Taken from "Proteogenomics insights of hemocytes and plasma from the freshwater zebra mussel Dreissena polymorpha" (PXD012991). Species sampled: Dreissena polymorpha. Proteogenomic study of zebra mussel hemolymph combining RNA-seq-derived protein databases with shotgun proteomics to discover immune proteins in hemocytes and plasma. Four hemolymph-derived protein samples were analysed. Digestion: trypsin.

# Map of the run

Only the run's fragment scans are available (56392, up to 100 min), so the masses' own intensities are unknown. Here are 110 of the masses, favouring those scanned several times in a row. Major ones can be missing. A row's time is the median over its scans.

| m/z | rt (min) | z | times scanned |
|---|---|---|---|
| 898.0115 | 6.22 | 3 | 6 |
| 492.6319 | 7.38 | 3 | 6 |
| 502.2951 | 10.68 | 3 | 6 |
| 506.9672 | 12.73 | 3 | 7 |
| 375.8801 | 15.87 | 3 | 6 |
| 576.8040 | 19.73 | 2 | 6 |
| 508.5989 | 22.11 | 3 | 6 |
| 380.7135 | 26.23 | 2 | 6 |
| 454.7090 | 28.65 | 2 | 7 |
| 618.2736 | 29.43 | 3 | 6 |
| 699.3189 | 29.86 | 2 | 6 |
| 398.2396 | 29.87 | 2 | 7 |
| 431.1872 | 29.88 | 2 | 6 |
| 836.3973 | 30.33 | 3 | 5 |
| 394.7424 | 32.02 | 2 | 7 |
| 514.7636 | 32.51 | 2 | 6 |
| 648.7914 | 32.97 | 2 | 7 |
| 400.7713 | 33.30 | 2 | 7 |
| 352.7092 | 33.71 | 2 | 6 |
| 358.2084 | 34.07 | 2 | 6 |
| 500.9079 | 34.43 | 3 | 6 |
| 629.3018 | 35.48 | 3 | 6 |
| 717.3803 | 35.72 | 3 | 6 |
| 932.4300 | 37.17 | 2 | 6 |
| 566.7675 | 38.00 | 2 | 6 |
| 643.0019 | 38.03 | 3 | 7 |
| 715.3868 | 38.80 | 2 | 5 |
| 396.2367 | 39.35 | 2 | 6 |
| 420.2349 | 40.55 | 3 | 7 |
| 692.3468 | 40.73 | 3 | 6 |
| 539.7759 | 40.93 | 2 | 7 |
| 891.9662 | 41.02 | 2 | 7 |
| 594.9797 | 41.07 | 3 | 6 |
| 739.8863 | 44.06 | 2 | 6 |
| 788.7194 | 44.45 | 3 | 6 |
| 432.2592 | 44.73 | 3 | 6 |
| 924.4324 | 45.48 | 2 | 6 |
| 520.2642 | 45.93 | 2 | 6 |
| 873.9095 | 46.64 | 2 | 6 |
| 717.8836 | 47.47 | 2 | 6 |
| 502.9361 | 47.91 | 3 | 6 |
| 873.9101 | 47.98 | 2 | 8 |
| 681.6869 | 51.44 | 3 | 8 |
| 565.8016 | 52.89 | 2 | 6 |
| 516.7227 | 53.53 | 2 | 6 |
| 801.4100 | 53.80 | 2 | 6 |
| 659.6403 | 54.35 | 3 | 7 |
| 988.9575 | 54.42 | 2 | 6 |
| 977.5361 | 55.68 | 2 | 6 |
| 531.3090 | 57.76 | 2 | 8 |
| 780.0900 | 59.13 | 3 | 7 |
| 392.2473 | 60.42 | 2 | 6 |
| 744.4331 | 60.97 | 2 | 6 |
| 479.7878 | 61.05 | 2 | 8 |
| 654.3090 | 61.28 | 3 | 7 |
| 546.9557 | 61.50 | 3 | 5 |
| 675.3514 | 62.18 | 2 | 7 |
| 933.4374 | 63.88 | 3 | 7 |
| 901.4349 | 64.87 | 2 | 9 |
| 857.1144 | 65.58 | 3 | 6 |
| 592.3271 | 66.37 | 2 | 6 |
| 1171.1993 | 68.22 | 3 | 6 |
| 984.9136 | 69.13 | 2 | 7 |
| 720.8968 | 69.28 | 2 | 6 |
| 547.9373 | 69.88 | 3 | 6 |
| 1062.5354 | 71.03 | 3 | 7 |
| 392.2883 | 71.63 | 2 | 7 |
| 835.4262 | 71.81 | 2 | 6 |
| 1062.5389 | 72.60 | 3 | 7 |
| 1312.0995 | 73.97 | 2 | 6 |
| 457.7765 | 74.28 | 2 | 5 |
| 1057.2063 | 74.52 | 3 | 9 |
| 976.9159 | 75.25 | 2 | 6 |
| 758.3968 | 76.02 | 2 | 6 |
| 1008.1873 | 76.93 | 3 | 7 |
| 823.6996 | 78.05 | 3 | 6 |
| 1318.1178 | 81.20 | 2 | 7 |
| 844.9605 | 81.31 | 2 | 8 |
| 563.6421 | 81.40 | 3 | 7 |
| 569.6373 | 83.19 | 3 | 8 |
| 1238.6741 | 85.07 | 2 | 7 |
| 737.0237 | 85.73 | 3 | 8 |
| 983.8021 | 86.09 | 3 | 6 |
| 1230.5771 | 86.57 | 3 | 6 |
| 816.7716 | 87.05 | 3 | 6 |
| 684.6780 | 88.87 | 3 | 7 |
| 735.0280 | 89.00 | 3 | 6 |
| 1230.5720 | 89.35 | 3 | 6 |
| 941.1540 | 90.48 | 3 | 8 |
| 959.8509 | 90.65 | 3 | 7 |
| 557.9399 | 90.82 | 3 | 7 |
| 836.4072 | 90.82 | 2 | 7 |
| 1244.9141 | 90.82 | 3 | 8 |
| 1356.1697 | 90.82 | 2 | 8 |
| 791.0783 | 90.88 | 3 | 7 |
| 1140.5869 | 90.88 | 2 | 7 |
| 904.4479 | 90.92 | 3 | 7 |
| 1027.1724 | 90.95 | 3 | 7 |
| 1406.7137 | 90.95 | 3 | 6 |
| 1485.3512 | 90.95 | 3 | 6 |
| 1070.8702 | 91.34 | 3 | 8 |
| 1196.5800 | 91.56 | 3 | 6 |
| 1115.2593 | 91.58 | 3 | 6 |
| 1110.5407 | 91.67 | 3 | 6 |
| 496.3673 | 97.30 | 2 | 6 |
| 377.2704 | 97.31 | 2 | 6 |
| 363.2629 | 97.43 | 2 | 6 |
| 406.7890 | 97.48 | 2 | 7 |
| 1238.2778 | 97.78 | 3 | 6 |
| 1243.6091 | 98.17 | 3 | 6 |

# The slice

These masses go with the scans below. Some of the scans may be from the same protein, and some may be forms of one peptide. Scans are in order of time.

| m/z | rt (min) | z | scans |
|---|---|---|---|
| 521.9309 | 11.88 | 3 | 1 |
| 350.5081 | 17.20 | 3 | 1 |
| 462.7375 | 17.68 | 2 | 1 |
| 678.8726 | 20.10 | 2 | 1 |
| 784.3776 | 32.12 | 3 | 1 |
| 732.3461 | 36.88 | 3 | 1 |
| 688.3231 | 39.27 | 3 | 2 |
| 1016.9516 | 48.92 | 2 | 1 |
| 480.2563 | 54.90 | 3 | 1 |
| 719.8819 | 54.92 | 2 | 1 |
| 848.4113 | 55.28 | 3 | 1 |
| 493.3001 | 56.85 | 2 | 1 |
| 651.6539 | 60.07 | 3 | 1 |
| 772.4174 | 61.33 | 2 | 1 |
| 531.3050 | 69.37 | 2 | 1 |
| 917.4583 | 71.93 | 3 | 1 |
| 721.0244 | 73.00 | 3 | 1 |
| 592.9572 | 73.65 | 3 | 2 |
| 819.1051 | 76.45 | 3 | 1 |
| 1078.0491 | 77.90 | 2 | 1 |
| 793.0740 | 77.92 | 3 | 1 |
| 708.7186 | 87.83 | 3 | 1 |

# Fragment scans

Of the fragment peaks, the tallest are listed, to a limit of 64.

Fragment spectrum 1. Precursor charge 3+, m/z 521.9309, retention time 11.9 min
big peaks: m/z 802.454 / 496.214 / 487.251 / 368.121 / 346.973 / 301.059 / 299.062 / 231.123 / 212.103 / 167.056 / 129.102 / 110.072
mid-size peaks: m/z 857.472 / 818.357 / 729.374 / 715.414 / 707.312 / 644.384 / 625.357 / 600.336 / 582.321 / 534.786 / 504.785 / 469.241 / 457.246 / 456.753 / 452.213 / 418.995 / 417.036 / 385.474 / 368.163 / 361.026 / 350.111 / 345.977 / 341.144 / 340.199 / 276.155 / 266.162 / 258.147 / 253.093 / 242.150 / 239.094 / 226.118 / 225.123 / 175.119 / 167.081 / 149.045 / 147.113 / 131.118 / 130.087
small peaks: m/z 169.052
Leading candidate: KHDDPNKEIPNEK (prob. 99%)
Peaks accounted for: y1 at 147.113, y2 at 276.155, y4 at 487.251, y5 at 600.336, y6 at 729.374, y7 at 857.472, y9++ at 534.786, b2 at 266.162, b4 at 496.214, b6 at 707.312, y1-H2O at 129.102, y1-NH3 at 130.087, y2-H2O at 258.147, y4-H2O at 469.241, y5-H2O at 582.321, PNK internal at 340.199, PNE internal at 341.144, HDD internal at 368.121, immonium H at 110.072

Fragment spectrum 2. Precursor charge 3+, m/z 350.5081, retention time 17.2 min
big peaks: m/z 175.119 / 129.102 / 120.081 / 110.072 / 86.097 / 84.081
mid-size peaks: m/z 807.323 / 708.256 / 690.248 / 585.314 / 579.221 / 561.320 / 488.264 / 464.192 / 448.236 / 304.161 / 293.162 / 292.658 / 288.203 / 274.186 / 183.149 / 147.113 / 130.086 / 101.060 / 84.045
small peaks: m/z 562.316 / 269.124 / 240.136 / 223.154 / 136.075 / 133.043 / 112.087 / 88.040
Leading candidate: LKVEDC[+57.0215]ER as its M+1 isotope (prob. 99%)
Peaks accounted for: y1 at 175.119, y2 at 304.161, y3 at 464.192, y4 at 579.221, y5 at 708.256, y6 at 807.323, b5 at 585.314, b5++ at 293.162, y5-H2O at 690.248, immonium E-H2O at 84.045, immonium K-NH3 at 84.081, immonium L/I at 86.097, immonium D at 88.040, immonium R-NH3 at 112.087, immonium C(cam) at 133.043

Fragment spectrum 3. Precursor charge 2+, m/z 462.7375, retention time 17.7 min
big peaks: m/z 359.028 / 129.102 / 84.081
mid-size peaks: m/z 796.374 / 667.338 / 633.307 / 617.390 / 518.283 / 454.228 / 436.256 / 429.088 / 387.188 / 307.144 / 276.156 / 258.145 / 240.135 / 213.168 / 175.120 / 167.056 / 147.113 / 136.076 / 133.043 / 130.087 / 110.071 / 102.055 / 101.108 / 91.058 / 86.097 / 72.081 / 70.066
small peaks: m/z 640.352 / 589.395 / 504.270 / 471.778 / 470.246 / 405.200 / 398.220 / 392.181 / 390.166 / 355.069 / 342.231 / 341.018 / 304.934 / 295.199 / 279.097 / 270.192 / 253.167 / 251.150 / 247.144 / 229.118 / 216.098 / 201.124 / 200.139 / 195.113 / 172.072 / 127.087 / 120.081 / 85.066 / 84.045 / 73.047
Leading candidate: KYDIEEK (prob. 99%)
Peaks accounted for: y1 at 147.113, y2 at 276.156, y3 at 405.200, y4 at 518.283, y5 at 633.307, y6 at 796.374, y1-H2O at 129.102, y1-NH3 at 130.087, y2-H2O at 258.145, y3-H2O at 387.188, b3-NH3 at 390.166, a1 at 101.108, p-NH3++ at 454.228, YDI internal at 392.181, immonium E-H2O at 84.045, immonium K-NH3 at 84.081, immonium L/I at 86.097, immonium E at 102.055, immonium Y at 136.076

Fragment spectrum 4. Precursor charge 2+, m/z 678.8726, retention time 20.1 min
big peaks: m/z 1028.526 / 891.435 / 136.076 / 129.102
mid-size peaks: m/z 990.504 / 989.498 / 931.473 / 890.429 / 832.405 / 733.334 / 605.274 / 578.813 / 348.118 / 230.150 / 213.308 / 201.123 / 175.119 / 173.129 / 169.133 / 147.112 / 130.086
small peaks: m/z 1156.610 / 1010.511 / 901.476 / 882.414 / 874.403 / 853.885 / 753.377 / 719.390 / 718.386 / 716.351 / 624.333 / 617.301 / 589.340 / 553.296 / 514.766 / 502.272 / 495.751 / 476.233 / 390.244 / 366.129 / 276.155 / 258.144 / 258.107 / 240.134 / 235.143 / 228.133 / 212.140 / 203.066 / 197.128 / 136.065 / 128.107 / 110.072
Leading candidate: VTKPVVQEAEEK (prob. 99%)
Peaks accounted for: y1 at 147.112, y2 at 276.155, y4 at 476.233, y5 at 605.274, y6 at 733.334, y7 at 832.405, y8 at 931.473, y9 at 1028.526, y9++ at 514.766, y10 at 1156.610, y10++ at 578.813, b2 at 201.123, y1-H2O at 129.102, y1-NH3 at 130.086, y2-H2O at 258.144, y9-H2O at 1010.511, a2 at 173.129, PVVQE internal at 553.296, PVVQEA internal at 624.333

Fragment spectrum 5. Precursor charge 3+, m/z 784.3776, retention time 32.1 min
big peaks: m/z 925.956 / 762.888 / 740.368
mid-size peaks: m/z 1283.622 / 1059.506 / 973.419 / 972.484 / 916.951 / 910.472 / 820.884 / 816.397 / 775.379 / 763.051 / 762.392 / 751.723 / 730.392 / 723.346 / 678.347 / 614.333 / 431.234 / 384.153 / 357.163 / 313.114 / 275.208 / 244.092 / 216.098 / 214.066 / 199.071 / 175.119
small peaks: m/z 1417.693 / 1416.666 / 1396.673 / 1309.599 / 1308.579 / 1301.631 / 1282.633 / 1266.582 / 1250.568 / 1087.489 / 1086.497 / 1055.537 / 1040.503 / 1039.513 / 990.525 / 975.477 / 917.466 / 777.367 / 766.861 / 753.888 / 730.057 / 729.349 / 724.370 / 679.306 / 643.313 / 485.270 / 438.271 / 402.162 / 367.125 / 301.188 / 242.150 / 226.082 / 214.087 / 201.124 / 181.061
Leading candidate: NESAVPISHDELSGVSDSSHKR (prob. 99%)
Peaks accounted for: y1 at 175.119, y5 at 614.333, y7 at 816.397, y9 at 972.484, y10 at 1059.506, y12 at 1301.631, y13 at 1416.666, y14++ at 777.367, y15++ at 820.884, y17++ at 925.956, y18++ at 975.477, b2 at 244.092, b4 at 402.162, y12-H2O at 1283.622, y17-H2O++ at 916.951, b2-H2O at 226.082, b3-H2O at 313.114, b4-H2O at 384.153, a2 at 216.098, PISHDE internal at 679.306

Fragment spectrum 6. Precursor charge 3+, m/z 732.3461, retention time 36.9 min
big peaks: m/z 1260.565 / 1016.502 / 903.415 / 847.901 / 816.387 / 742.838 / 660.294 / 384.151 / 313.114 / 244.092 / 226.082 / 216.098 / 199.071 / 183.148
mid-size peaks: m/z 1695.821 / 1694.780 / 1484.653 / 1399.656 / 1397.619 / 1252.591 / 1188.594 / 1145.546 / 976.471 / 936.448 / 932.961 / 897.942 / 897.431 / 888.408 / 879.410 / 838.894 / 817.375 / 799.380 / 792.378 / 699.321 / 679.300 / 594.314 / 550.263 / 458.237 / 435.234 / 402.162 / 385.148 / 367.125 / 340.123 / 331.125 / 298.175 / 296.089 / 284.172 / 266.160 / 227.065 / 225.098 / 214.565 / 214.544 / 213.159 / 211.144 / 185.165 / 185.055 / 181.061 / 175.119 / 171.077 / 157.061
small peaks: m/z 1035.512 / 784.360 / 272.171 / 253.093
Against scan 5, this peptide measures about 156.09 Da lighter. Recurring here: scan 5's b2 and b4. Shifted by that mass: that scan's y5 to 458.237 (y4 here), y7 to 660.294 (y6 here), y9 to 816.387 (y8 here), y10 to 903.415 (y9 here), y12 to 1145.546 (y11 here).
Leading candidate: NESAVPISHDELSGVSDSSHK (prob. 99%)
Peaks accounted for: y2 at 284.172, y4 at 458.237, y6 at 660.294, y8 at 816.387, y9 at 903.415, y10 at 1016.502, y11 at 1145.546, y12 at 1260.565, y13 at 1397.619, y13++ at 699.321, y14 at 1484.653, y14++ at 742.838, y15++ at 799.380, y16 at 1694.780, y16++ at 847.901, y17++ at 897.431, y18++ at 932.961, y19++ at 976.471, b2 at 244.092, b3 at 331.125, b4 at 402.162, y2-H2O at 266.160, y16-H2O++ at 838.894, b2-H2O at 226.082, b2-NH3 at 227.065, b3-H2O at 313.114, b4-H2O at 384.151, a2 at 216.098, PI-CO internal at 183.148, PI internal at 211.144, SH internal at 225.098, HD internal at 253.093, PIS internal at 298.175, SHD internal at 340.123, PISH internal at 435.234, PISHD internal at 550.263, PISHDE internal at 679.300

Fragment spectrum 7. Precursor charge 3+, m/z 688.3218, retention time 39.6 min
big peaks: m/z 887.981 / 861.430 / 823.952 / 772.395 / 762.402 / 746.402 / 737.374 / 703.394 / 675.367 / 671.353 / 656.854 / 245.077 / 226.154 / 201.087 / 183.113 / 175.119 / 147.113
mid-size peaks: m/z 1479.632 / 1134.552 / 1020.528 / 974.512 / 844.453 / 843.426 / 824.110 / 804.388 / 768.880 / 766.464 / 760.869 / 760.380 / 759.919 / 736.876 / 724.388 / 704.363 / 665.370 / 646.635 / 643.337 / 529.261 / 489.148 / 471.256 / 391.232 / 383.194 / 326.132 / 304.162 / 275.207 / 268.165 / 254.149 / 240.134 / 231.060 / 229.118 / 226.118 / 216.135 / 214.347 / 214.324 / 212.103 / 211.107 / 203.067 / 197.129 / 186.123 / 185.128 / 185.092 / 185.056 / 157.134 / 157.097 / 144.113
Leading candidate: K[+43.0058]VEAIDDDC[+57.0215]LDAPSESKK (prob. 60%); or [+43.0058]-KVEAIDDDC[+57.0215]LDAPSESKK (prob. 30%)
These differ only in where the modification sits.
Fragments explained for the first candidate: y1 at 147.113, y2 at 275.207, y6 at 675.367, y7 at 746.402, y8 at 861.430, y9 at 974.512, y10 at 1134.552, y13 at 1479.632, b4 at 471.256, y8-H2O at 843.426, b2-NH3 at 254.149, b3-NH3 at 383.194, a1 at 144.113, PSESK internal at 529.261

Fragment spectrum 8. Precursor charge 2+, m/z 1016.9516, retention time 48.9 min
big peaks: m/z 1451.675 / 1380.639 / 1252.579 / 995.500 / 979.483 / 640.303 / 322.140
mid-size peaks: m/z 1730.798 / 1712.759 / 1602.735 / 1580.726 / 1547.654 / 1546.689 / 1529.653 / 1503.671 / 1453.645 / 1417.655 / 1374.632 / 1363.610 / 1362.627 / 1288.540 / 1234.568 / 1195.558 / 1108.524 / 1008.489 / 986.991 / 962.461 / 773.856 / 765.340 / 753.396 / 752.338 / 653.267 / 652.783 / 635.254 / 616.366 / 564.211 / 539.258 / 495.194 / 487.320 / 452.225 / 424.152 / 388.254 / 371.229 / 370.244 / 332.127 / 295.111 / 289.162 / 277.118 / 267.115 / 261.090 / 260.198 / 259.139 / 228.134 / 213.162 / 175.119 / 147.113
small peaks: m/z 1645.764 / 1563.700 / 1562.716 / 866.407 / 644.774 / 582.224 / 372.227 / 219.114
Leading candidate: SAYMEAQGSEPEITSYNR (prob. 99%)
Peaks accounted for: y1 at 175.119, y2 at 289.162, y3 at 452.225, y4 at 539.258, y5 at 640.303, y6 at 753.396, y8 at 979.483, y9 at 1108.524, y10 at 1195.558, y11 at 1252.579, y12 at 1380.639, y13 at 1451.675, y14 at 1580.726, b3 at 322.140, b5 at 582.224, b6 at 653.267, y8-NH3 at 962.461, y11-H2O at 1234.568, y12-H2O at 1362.627, y12-NH3 at 1363.610, y14-H2O at 1562.716, y14-NH3 at 1563.700, b5-H2O at 564.211, b6-H2O at 635.254, ME internal at 261.090, YM-CO internal at 267.115, YM internal at 295.111, MEA internal at 332.127, YME internal at 424.152, AYME internal at 495.194

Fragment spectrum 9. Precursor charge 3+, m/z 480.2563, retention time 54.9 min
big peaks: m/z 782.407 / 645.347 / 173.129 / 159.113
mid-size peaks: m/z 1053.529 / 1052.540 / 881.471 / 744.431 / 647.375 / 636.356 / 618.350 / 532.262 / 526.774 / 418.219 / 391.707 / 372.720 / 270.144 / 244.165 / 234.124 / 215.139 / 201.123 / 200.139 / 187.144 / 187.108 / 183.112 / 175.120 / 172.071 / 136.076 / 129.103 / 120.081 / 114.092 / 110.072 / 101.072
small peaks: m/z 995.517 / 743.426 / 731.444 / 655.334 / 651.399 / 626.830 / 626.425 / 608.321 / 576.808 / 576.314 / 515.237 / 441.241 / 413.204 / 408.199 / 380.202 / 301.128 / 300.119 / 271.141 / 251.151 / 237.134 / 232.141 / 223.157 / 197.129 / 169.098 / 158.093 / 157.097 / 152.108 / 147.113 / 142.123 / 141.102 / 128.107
Leading candidate: SVTVGNVHINWGR (prob. 99%)
Peaks accounted for: y1 at 175.120, y2 at 232.141, y3 at 418.219, y4 at 532.262, y5 at 645.347, y6 at 782.407, y6++ at 391.707, y7 at 881.471, y7++ at 441.241, y8 at 995.517, y9 at 1052.540, y9++ at 526.774, y10++ at 576.314, y11++ at 626.830, b2 at 187.108, y1-NH3 at 158.093, y4-NH3 at 515.237, b2-H2O at 169.098, b3-H2O at 270.144, a2 at 159.113, VG-CO internal at 129.103, VG internal at 157.097, GN internal at 172.071, VT-CO internal at 173.129, VT-H2O internal at 183.112, VT internal at 201.123, HI-CO internal at 223.157, VH internal at 237.134, HI internal at 251.151, VGN internal at 271.141, NW internal at 301.128, GNVH internal at 408.199, immonium H at 110.072

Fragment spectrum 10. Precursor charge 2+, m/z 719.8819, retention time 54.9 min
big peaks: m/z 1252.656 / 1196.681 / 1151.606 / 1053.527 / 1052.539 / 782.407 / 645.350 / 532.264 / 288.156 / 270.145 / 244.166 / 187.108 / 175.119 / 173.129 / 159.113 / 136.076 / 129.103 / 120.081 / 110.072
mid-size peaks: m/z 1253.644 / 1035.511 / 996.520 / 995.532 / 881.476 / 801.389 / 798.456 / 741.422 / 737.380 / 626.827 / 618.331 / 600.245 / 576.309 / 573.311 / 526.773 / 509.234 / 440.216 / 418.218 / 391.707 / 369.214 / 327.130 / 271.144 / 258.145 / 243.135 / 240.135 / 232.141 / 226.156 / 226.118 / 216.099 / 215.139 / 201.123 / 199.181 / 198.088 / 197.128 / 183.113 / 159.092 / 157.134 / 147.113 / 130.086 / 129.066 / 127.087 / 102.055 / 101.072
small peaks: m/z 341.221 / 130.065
Same neutral mass as scan 9, at another charge and at about the same time. Recurring here: scan 9's y5, y6, y6++, y7, y9, y9++, y10++ and y11++.
Leading candidate: SVTVGNVHINWGR (prob. 99%)
Peaks accounted for: y1 at 175.119, y2 at 232.141, y3 at 418.218, y4 at 532.264, y5 at 645.350, y6 at 782.407, y6++ at 391.707, y7 at 881.476, y9 at 1052.539, y9++ at 526.773, y10 at 1151.606, y10++ at 576.309, y11 at 1252.656, y11++ at 626.827, b2 at 187.108, b3 at 288.156, y9-NH3 at 1035.511, b3-H2O at 270.145, b4-H2O at 369.214, a2 at 159.113, VT-CO internal at 173.129, VT-H2O internal at 183.113, VT internal at 201.123, TVG-H2O internal at 240.135, TVG internal at 258.145, immonium H at 110.072, immonium W at 159.092

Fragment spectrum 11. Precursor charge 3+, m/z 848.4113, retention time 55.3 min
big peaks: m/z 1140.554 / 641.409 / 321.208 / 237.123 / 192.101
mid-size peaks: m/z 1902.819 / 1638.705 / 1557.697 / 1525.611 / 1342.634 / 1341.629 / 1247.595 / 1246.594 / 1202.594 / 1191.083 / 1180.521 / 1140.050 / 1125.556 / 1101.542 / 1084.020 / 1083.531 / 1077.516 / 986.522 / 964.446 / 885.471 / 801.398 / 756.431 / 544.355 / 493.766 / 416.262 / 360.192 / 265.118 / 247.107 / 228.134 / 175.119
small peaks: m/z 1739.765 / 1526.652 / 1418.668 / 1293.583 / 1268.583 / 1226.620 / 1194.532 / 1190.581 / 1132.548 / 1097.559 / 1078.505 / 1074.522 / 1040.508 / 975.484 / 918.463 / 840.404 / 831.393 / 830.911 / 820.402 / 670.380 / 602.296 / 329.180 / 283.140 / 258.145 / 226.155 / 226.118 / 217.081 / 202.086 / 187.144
Leading candidate: YTLSEDRLFTDTDTEDPKQLR (prob. 99%)
Peaks accounted for: y1 at 175.119, y3 at 416.262, y4 at 544.355, y5 at 641.409, y5++ at 321.208, y6 at 756.431, y7 at 885.471, y8 at 986.522, y8++ at 493.766, y9 at 1101.542, y10 at 1202.594, y12 at 1418.668, y16++ at 975.484, y18++ at 1083.531, y19++ at 1140.050, y20++ at 1190.581, b2 at 265.118, b9 at 1125.556, b10 at 1226.620, b11 at 1341.629, b13 at 1557.697, b16 at 1902.819, y14-H2O++ at 830.911, y14-NH3++ at 831.393, y18-H2O++ at 1074.522, b2-H2O at 247.107, b3-H2O at 360.192, a2 at 237.123, a9 at 1097.559, SE internal at 217.081, PK internal at 226.155, y19++ M+1 at 1140.554, y20++ M+1 at 1191.083, b11 M+1 at 1342.634

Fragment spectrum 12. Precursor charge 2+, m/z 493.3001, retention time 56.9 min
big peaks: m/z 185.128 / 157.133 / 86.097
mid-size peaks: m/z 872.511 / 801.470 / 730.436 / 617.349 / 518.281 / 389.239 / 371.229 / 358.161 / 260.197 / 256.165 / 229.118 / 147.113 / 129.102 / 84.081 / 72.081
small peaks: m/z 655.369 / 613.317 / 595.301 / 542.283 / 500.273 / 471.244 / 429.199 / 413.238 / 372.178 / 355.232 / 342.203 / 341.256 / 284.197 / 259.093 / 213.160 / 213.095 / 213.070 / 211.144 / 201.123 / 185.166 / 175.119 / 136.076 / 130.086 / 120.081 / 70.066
Leading candidate: LAAIVEELK (prob. 99%)
Peaks accounted for: y1 at 147.113, y2 at 260.197, y3 at 389.239, y4 at 518.281, y5 at 617.349, y6 at 730.436, y7 at 801.470, y8 at 872.511, b2 at 185.128, b3 at 256.165, y1-H2O at 129.102, y1-NH3 at 130.086, y3-H2O at 371.229, y4-H2O at 500.273, a2 at 157.133, IV-CO internal at 185.166, VE-CO internal at 201.123, IV internal at 213.160, VE internal at 229.118, EE internal at 259.093, AIV internal at 284.197, IVE internal at 342.203, AAIV internal at 355.232, VEE internal at 358.161, EEL internal at 372.178, AIVE internal at 413.238, IVEE internal at 471.244, immonium V at 72.081, immonium K-NH3 at 84.081, immonium L/I at 86.097

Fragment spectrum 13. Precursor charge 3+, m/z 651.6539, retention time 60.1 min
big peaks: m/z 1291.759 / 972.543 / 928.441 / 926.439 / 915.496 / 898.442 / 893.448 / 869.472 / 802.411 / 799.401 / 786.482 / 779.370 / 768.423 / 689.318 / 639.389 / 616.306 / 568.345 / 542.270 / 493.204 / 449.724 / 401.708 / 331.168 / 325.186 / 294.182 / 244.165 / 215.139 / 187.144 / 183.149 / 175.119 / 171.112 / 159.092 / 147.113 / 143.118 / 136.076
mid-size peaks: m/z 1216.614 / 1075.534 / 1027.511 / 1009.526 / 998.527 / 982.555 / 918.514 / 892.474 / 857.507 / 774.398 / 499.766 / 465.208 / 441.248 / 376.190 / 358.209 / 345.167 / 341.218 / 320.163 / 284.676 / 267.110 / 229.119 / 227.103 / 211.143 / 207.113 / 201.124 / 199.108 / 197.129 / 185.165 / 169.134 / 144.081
Leading candidate: KRTDDYFVEGEATFFK (prob. 99%)
Peaks accounted for: y1 at 147.113, y2 at 294.182, y3 at 441.248, y7 at 799.401, y8 at 928.441, y9 at 1027.511, b5 at 616.306, b6 at 779.370, b7 at 926.439, a7 at 898.442, immonium Y at 136.076
Apparently also in the isolation window: VAPEEHPVLLTEAPLNPK (3+), giving b2 at 171.112, y2 at 244.165, y3 at 358.209, y5 at 568.345, y6 at 639.389, y7 at 768.423, y8 at 869.472, y9 at 982.555, y12 at 1291.759

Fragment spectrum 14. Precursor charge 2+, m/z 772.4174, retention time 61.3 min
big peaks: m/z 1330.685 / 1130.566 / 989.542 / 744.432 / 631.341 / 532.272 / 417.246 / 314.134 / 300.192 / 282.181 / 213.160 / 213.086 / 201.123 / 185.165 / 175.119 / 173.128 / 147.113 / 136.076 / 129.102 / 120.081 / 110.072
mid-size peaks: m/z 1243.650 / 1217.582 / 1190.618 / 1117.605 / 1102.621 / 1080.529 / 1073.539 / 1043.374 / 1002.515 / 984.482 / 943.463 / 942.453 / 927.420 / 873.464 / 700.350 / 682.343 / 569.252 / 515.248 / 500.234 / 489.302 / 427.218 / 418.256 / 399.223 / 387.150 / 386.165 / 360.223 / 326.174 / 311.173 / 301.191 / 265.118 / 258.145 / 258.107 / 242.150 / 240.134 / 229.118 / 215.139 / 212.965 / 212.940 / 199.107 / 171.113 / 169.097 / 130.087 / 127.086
Leading candidate: TPDIQC[+57.0215]VQIASAIK (prob. 90%)
Peaks accounted for: y1 at 147.113, y5 at 489.302, y9 at 989.542, y10 at 1117.605, b2 at 199.107, b3 at 314.134, b4 at 427.218, y1-H2O at 129.102, y1-NH3 at 130.087, a2 at 171.113, a4 at 399.223

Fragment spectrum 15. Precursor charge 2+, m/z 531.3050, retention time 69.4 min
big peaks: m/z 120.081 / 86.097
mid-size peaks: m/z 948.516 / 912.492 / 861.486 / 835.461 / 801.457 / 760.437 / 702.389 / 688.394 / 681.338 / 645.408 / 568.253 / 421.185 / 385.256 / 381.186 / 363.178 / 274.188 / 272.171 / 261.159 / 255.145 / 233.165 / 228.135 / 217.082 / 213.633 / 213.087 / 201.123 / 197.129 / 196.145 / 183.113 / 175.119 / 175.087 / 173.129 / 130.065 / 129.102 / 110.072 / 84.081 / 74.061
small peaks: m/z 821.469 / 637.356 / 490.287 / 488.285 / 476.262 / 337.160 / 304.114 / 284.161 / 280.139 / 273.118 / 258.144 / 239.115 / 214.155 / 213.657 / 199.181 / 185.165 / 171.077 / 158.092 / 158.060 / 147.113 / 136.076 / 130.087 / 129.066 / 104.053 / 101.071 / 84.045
Leading candidate: LSTDLFLPR (prob. 99%)
Peaks accounted for: y1 at 175.119, y2 at 272.171, y3 at 385.256, y5 at 645.408, y6 at 760.437, y7 at 861.486, y8 at 948.516, b2 at 201.123, y1-NH3 at 158.092, y2-NH3 at 255.145, b2-H2O at 183.113, b3-H2O at 284.161, a2 at 173.129, TD internal at 217.082, LF-CO internal at 233.165, LF internal at 261.159, STD internal at 304.114, immonium T at 74.061, immonium L/I at 86.097, immonium F at 120.081

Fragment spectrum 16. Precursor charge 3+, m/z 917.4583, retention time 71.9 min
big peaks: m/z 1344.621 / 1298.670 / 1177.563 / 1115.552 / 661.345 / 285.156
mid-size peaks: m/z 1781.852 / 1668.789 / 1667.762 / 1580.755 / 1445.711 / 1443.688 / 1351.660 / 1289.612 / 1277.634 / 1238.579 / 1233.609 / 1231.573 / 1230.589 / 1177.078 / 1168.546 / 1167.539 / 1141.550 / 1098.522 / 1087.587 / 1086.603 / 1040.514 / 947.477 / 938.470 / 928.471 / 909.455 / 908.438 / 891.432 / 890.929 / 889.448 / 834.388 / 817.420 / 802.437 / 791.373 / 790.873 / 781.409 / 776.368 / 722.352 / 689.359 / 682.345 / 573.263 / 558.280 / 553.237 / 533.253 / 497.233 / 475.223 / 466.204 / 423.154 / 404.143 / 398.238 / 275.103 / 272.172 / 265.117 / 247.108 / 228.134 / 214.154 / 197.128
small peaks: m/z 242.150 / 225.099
Leading candidate: GVQIASDWLLSHVNDPELDKC[+57.0215]TPR (prob. 99%)
Peaks accounted for: y2 at 272.172, y4 at 533.253, y5 at 661.345, y6 at 776.368, y7 at 889.448, y9 at 1115.552, y9++ at 558.280, y10 at 1230.589, y11 at 1344.621, y12 at 1443.688, y12++ at 722.352, y13 at 1580.755, y13++ at 790.873, y14 at 1667.762, y14++ at 834.388, y15++ at 890.929, y16++ at 947.477, y17++ at 1040.514, y19++ at 1141.550, y20++ at 1177.078, y21++ at 1233.609, b3 at 285.156, b4 at 398.238, y9-NH3 at 1098.522, y16-H2O++ at 938.470, y20-NH3++ at 1168.546, b22-NH3++ at 1231.573, QI-CO internal at 214.154, SH internal at 225.099, VQ internal at 228.134, QI internal at 242.150, HVND internal at 466.204, y13++ M+1 at 791.373, y15++ M+1 at 891.432

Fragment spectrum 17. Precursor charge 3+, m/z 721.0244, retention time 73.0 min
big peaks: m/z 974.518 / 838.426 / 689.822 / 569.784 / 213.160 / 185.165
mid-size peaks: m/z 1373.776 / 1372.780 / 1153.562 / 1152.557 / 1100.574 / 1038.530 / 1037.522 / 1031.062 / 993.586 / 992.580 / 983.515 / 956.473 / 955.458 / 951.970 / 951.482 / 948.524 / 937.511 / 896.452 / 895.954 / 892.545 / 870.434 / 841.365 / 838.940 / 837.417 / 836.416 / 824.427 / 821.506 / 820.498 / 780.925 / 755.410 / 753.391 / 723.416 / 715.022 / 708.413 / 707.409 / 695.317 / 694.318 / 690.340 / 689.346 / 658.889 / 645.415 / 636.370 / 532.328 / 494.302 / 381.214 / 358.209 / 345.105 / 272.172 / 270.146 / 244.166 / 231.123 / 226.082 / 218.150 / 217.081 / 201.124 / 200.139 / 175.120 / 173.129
Against scan 15, the neutral mass is about 1099.46 Da heavier. Shared peaks include that scan's y1, y2, y5 and y8.
Leading candidate: QNQDDDEVRLSTDLFLPR (prob. 99%)
Peaks accounted for: y1 at 175.120, y2 at 272.172, y4 at 532.328, y5 at 645.415, y8 at 948.524, y11++ at 658.889, y12++ at 723.416, y13++ at 780.925, y14++ at 838.426, y15++ at 895.954, y16-NH3++ at 951.482, b2-NH3 at 226.082, p-H2O+++ at 715.022, y15++ M+1 at 896.452

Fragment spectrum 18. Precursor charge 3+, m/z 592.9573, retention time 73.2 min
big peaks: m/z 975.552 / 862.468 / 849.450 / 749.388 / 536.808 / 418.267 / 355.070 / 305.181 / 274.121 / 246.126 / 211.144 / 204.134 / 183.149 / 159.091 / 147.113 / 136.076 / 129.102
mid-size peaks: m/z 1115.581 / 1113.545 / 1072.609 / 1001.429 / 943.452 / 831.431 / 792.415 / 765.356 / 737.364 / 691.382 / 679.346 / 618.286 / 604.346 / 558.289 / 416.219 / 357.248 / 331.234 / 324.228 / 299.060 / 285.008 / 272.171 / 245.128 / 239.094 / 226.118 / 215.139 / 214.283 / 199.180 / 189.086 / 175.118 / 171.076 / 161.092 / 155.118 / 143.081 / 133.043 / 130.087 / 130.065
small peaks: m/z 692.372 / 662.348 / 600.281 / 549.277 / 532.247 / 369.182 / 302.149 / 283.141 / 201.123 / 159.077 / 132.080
Leading candidate: STDKWFYGTSWLTGK (prob. 99%)
Peaks accounted for: y1 at 147.113, y2 at 204.134, y3 at 305.181, y4 at 418.267, y5 at 604.346, y6 at 691.382, y7 at 792.415, y8 at 849.450, b2 at 189.086, b5 at 618.286, b6 at 765.356, y1-H2O at 129.102, y1-NH3 at 130.087, y4-NH3++ at 201.123, y8-H2O at 831.431, y8-H2O++ at 416.219, b2-H2O at 171.076, b5-H2O at 600.281, a2 at 161.092, a6 at 737.364, immonium Y at 136.076, immonium W at 159.091
Apparently also in the isolation window: IPILSEAMLAK (2+), giving b2 at 211.144, b3 at 324.228, y3 at 331.234, y6 at 662.348, y7 at 749.388, y8 at 862.468, y9 at 975.552, y10 at 1072.609

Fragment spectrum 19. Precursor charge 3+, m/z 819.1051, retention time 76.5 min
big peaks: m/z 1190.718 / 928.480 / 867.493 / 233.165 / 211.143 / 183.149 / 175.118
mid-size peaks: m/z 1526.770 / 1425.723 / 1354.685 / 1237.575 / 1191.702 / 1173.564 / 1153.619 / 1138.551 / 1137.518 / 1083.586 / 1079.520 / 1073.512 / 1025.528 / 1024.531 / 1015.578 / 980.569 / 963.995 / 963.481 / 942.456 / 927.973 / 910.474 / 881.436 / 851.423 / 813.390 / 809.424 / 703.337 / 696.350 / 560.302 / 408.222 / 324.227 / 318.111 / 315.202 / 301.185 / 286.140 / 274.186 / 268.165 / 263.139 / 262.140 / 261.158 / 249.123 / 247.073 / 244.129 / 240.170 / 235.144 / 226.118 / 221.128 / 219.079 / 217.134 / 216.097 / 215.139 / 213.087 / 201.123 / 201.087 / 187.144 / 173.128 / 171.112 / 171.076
Leading candidate: FIGPLANTITASDKNTIFSSIDK as its M+2 isotope (prob. 99%)
Peaks accounted for: y2 at 262.140, y6 at 696.350, y7 at 809.424, y8 at 910.474, y9 at 1024.531, y12 at 1354.685, y13 at 1425.723, y14 at 1526.770, y17++ at 927.973, y18++ at 963.481, y22++ at 1153.619, b2 at 261.158, y2-H2O at 244.129, a2 at 233.165, IGP internal at 268.165, y17++ M+1 at 928.480, y9 M+1 at 1025.528

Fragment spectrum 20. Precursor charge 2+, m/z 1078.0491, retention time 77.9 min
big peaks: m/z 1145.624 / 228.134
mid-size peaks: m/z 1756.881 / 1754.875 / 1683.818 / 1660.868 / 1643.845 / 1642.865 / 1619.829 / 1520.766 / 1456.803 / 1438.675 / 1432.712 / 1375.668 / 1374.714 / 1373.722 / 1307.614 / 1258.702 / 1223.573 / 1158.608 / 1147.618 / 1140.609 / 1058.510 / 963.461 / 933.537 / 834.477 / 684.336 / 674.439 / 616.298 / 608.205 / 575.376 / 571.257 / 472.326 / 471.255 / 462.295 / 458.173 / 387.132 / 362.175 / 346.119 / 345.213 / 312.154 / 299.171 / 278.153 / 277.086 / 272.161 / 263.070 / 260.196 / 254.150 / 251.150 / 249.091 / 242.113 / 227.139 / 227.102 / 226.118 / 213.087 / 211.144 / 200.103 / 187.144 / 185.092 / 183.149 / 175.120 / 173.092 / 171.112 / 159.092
Leading candidate: TAVQAYM[+15.9949]DLPDVC[+57.0215]VITTLK as its M+1 isotope (prob. 99%)
Peaks accounted for: y2 at 260.196, y4 at 462.295, y5 at 575.376, y6 at 674.439, y7 at 834.477, y8 at 933.537, y10 at 1145.624, y11 at 1258.702, y12 at 1373.722, y13 at 1520.766, y14 at 1683.818, y15 at 1754.875, b2 at 173.092, b3 at 272.161, b5 at 471.255, y14-CH4SO at 1619.829, b3-H2O at 254.150, b6-H2O at 616.298, AVQ internal at 299.171, PDV internal at 312.154, PDVC[+57.0215]V internal at 571.257, PDVC[+57.0215]VI internal at 684.336, y12 M+1 at 1374.714

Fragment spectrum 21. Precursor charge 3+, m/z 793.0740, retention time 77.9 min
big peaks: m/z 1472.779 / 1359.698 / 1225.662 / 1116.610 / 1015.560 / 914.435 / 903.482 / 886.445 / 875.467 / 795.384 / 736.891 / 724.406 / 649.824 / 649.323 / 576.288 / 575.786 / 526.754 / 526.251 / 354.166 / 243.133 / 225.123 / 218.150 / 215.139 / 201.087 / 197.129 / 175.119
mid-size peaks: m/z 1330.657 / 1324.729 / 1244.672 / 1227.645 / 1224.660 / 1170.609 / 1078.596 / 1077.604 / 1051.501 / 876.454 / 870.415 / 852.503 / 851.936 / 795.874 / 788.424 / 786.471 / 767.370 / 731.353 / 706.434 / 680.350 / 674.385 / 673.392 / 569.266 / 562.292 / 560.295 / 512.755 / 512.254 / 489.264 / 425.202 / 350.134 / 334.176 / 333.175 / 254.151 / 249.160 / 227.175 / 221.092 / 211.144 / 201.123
Leading candidate: ELEAEGYIIDQTYKPFFSVK (prob. 90%)
Peaks accounted for: y6 at 724.406, y7 at 852.503, y8 at 1015.560, y9 at 1116.610, y10 at 1244.672, y11 at 1359.698, y11++ at 680.350, y12 at 1472.779, y12++ at 736.891, y15++ at 903.482, b2 at 243.133, y10-NH3 at 1227.645, b2-H2O at 225.123, b3-H2O at 354.166, b4-H2O at 425.202, a2 at 215.139, GYI internal at 334.176, EGY internal at 350.134
Apparently also in the isolation window: RPEGEPTFHVFYQLLAGVDAK (3+), giving y2 at 218.150, y3 at 333.175, y5 at 489.264, b5 at 569.266, y7 at 673.392, b7 at 767.370, y8 at 786.471, b8 at 914.435, b9 at 1051.501, y11 at 1224.660

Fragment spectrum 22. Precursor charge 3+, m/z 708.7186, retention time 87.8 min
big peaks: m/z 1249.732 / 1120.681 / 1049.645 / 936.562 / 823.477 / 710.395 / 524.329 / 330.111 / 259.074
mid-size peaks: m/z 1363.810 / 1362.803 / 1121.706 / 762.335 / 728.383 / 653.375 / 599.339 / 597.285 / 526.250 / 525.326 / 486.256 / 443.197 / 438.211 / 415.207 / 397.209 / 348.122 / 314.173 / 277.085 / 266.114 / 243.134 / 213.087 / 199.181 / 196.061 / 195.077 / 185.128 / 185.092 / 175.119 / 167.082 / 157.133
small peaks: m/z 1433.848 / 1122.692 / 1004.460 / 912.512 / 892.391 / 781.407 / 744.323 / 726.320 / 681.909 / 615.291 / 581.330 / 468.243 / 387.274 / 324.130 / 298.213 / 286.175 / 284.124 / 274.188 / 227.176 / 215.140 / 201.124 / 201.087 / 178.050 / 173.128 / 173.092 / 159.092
Leading candidate: EM[+15.9949]ALETALEALLIGEHLVR (prob. 99%)
Peaks accounted for: y1 at 175.119, y2 at 274.188, y3 at 387.274, y4 at 524.329, y5 at 653.375, y6 at 710.395, y7 at 823.477, y8 at 936.562, y9 at 1049.645, y9++ at 525.326, y10 at 1120.681, y11 at 1249.732, y12 at 1362.803, y12++ at 681.909, y13 at 1433.848, b2 at 277.085, b3 at 348.122, b7 at 762.335, b9 at 1004.460, b2-CH4SO at 213.087, b2-H2O at 259.074, b3-CH4SO at 284.124, b3-H2O at 330.111, b4-CH4SO at 397.209, b4-H2O at 443.197, b5-CH4SO at 526.250, b7-H2O at 744.323, AL-CO internal at 157.133, TA internal at 173.092, AL internal at 185.128, LL-CO internal at 199.181, EA internal at 201.087, LE-CO internal at 215.140, LL internal at 227.176, LE internal at 243.134, TAL internal at 286.175, ALL internal at 298.213, ALE internal at 314.173, GEH internal at 324.130, y12 M+1 at 1363.810

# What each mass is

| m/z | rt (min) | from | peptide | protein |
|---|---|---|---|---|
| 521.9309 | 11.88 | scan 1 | KHDDPNKEIPNEK | Endonuclease/exonuclease/phosphatase domain-containing protein (A0A9D4D6V4) |
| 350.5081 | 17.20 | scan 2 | LKVEDC[+57.0215]ER as its M+1 isotope | Guanine nucleotide exchange factor VAV2 (A0A9D4F6F7) |
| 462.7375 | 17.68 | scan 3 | KYDIEEK | UBA domain-containing protein (A0A9D4MZT0) |
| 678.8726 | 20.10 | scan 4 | VTKPVVQEAEEK | Endonuclease/exonuclease/phosphatase domain-containing protein (A0A9D4D6V4) |
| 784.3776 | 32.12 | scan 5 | NESAVPISHDELSGVSDSSHKR | Endonuclease/exonuclease/phosphatase domain-containing protein (A0A9D4D6V4) |
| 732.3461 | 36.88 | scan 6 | NESAVPISHDELSGVSDSSHK | Endonuclease/exonuclease/phosphatase domain-containing protein (A0A9D4D6V4) |
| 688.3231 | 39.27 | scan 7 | K[+43.0058]VEAIDDDC[+57.0215]LDAPSESKK (site uncertain) | Endonuclease/exonuclease/phosphatase domain-containing protein (A0A9D4D6V4) |
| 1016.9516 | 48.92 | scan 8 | SAYMEAQGSEPEITSYNR | Endonuclease/exonuclease/phosphatase domain-containing protein (A0A9D4D6V4) |
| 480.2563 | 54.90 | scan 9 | SVTVGNVHINWGR | Endonuclease/exonuclease/phosphatase domain-containing protein (A0A9D4D6V4) |
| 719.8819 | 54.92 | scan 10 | SVTVGNVHINWGR | Endonuclease/exonuclease/phosphatase domain-containing protein (A0A9D4D6V4) |
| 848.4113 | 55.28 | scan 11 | YTLSEDRLFTDTDTEDPKQLR | Sema domain-containing protein (A0A9D4S779) |
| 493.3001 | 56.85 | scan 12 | LAAIVEELK | Endonuclease/exonuclease/phosphatase domain-containing protein (A0A9D4D6V4) |
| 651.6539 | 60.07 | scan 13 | KRTDDYFVEGEATFFK | Endonuclease/exonuclease/phosphatase domain-containing protein (A0A9D4D6V4) |
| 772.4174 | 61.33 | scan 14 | TPDIQC[+57.0215]VQIASAIK | Endonuclease/exonuclease/phosphatase domain-containing protein (A0A9D4D6V4) |
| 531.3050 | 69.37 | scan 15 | LSTDLFLPR | Sema domain-containing protein (A0A9D4S779) |
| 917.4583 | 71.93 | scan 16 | GVQIASDWLLSHVNDPELDKC[+57.0215]TPR | UBA domain-containing protein (A0A9D4MZT0) |
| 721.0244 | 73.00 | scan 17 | QNQDDDEVRLSTDLFLPR | Sema domain-containing protein (A0A9D4S779) |
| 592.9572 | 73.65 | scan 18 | STDKWFYGTSWLTGK | UBA domain-containing protein (A0A9D4MZT0) |
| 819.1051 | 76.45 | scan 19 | FIGPLANTITASDKNTIFSSIDK as its M+2 isotope | Guanine nucleotide exchange factor VAV2 (A0A9D4F6F7) |
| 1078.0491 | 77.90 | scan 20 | TAVQAYM[+15.9949]DLPDVC[+57.0215]VITTLK as its M+1 isotope | Endonuclease/exonuclease/phosphatase domain-containing protein (A0A9D4D6V4) |
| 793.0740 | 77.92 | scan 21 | ELEAEGYIIDQTYKPFFSVK | UBA domain-containing protein (A0A9D4MZT0) |
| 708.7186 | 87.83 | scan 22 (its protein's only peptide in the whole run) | EM[+15.9949]ALETALEALLIGEHLVR | Uncharacterized protein (A0A9D4N2K2) (rests on one peptide) |

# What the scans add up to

- Scans 1, 4, 5, 6, 7, 8, 9, 10, 12, 13, 14 and 20: 11 peptides of Endonuclease/exonuclease/phosphatase domain-containing protein (DPMN_046475, A0A9D4D6V4). These scans cover residues 104-115, 485-497, 600-639, 744-752, 788-803, 835-853, 860-872, 875-888 and 966-983 of its 1039 residues.
- Scans 2 and 19: 2 peptides of Guanine nucleotide exchange factor VAV2 (DPMN_146761, A0A9D4F6F7). These scans cover residues 102-124 and 193-200 of its 564 residues.
- Scans 3, 16, 18 and 21: 4 peptides of UBA domain-containing protein (DPMN_011026, A0A9D4MZT0). These scans cover residues 48-71, 272-286 and 505-531 of its 635 residues.
- Scans 11, 15 and 17: 3 peptides of Sema domain-containing protein (DPMN_017319, A0A9D4S779). These scans cover residues 1090-1110 and 1257-1274 of its 1489 residues.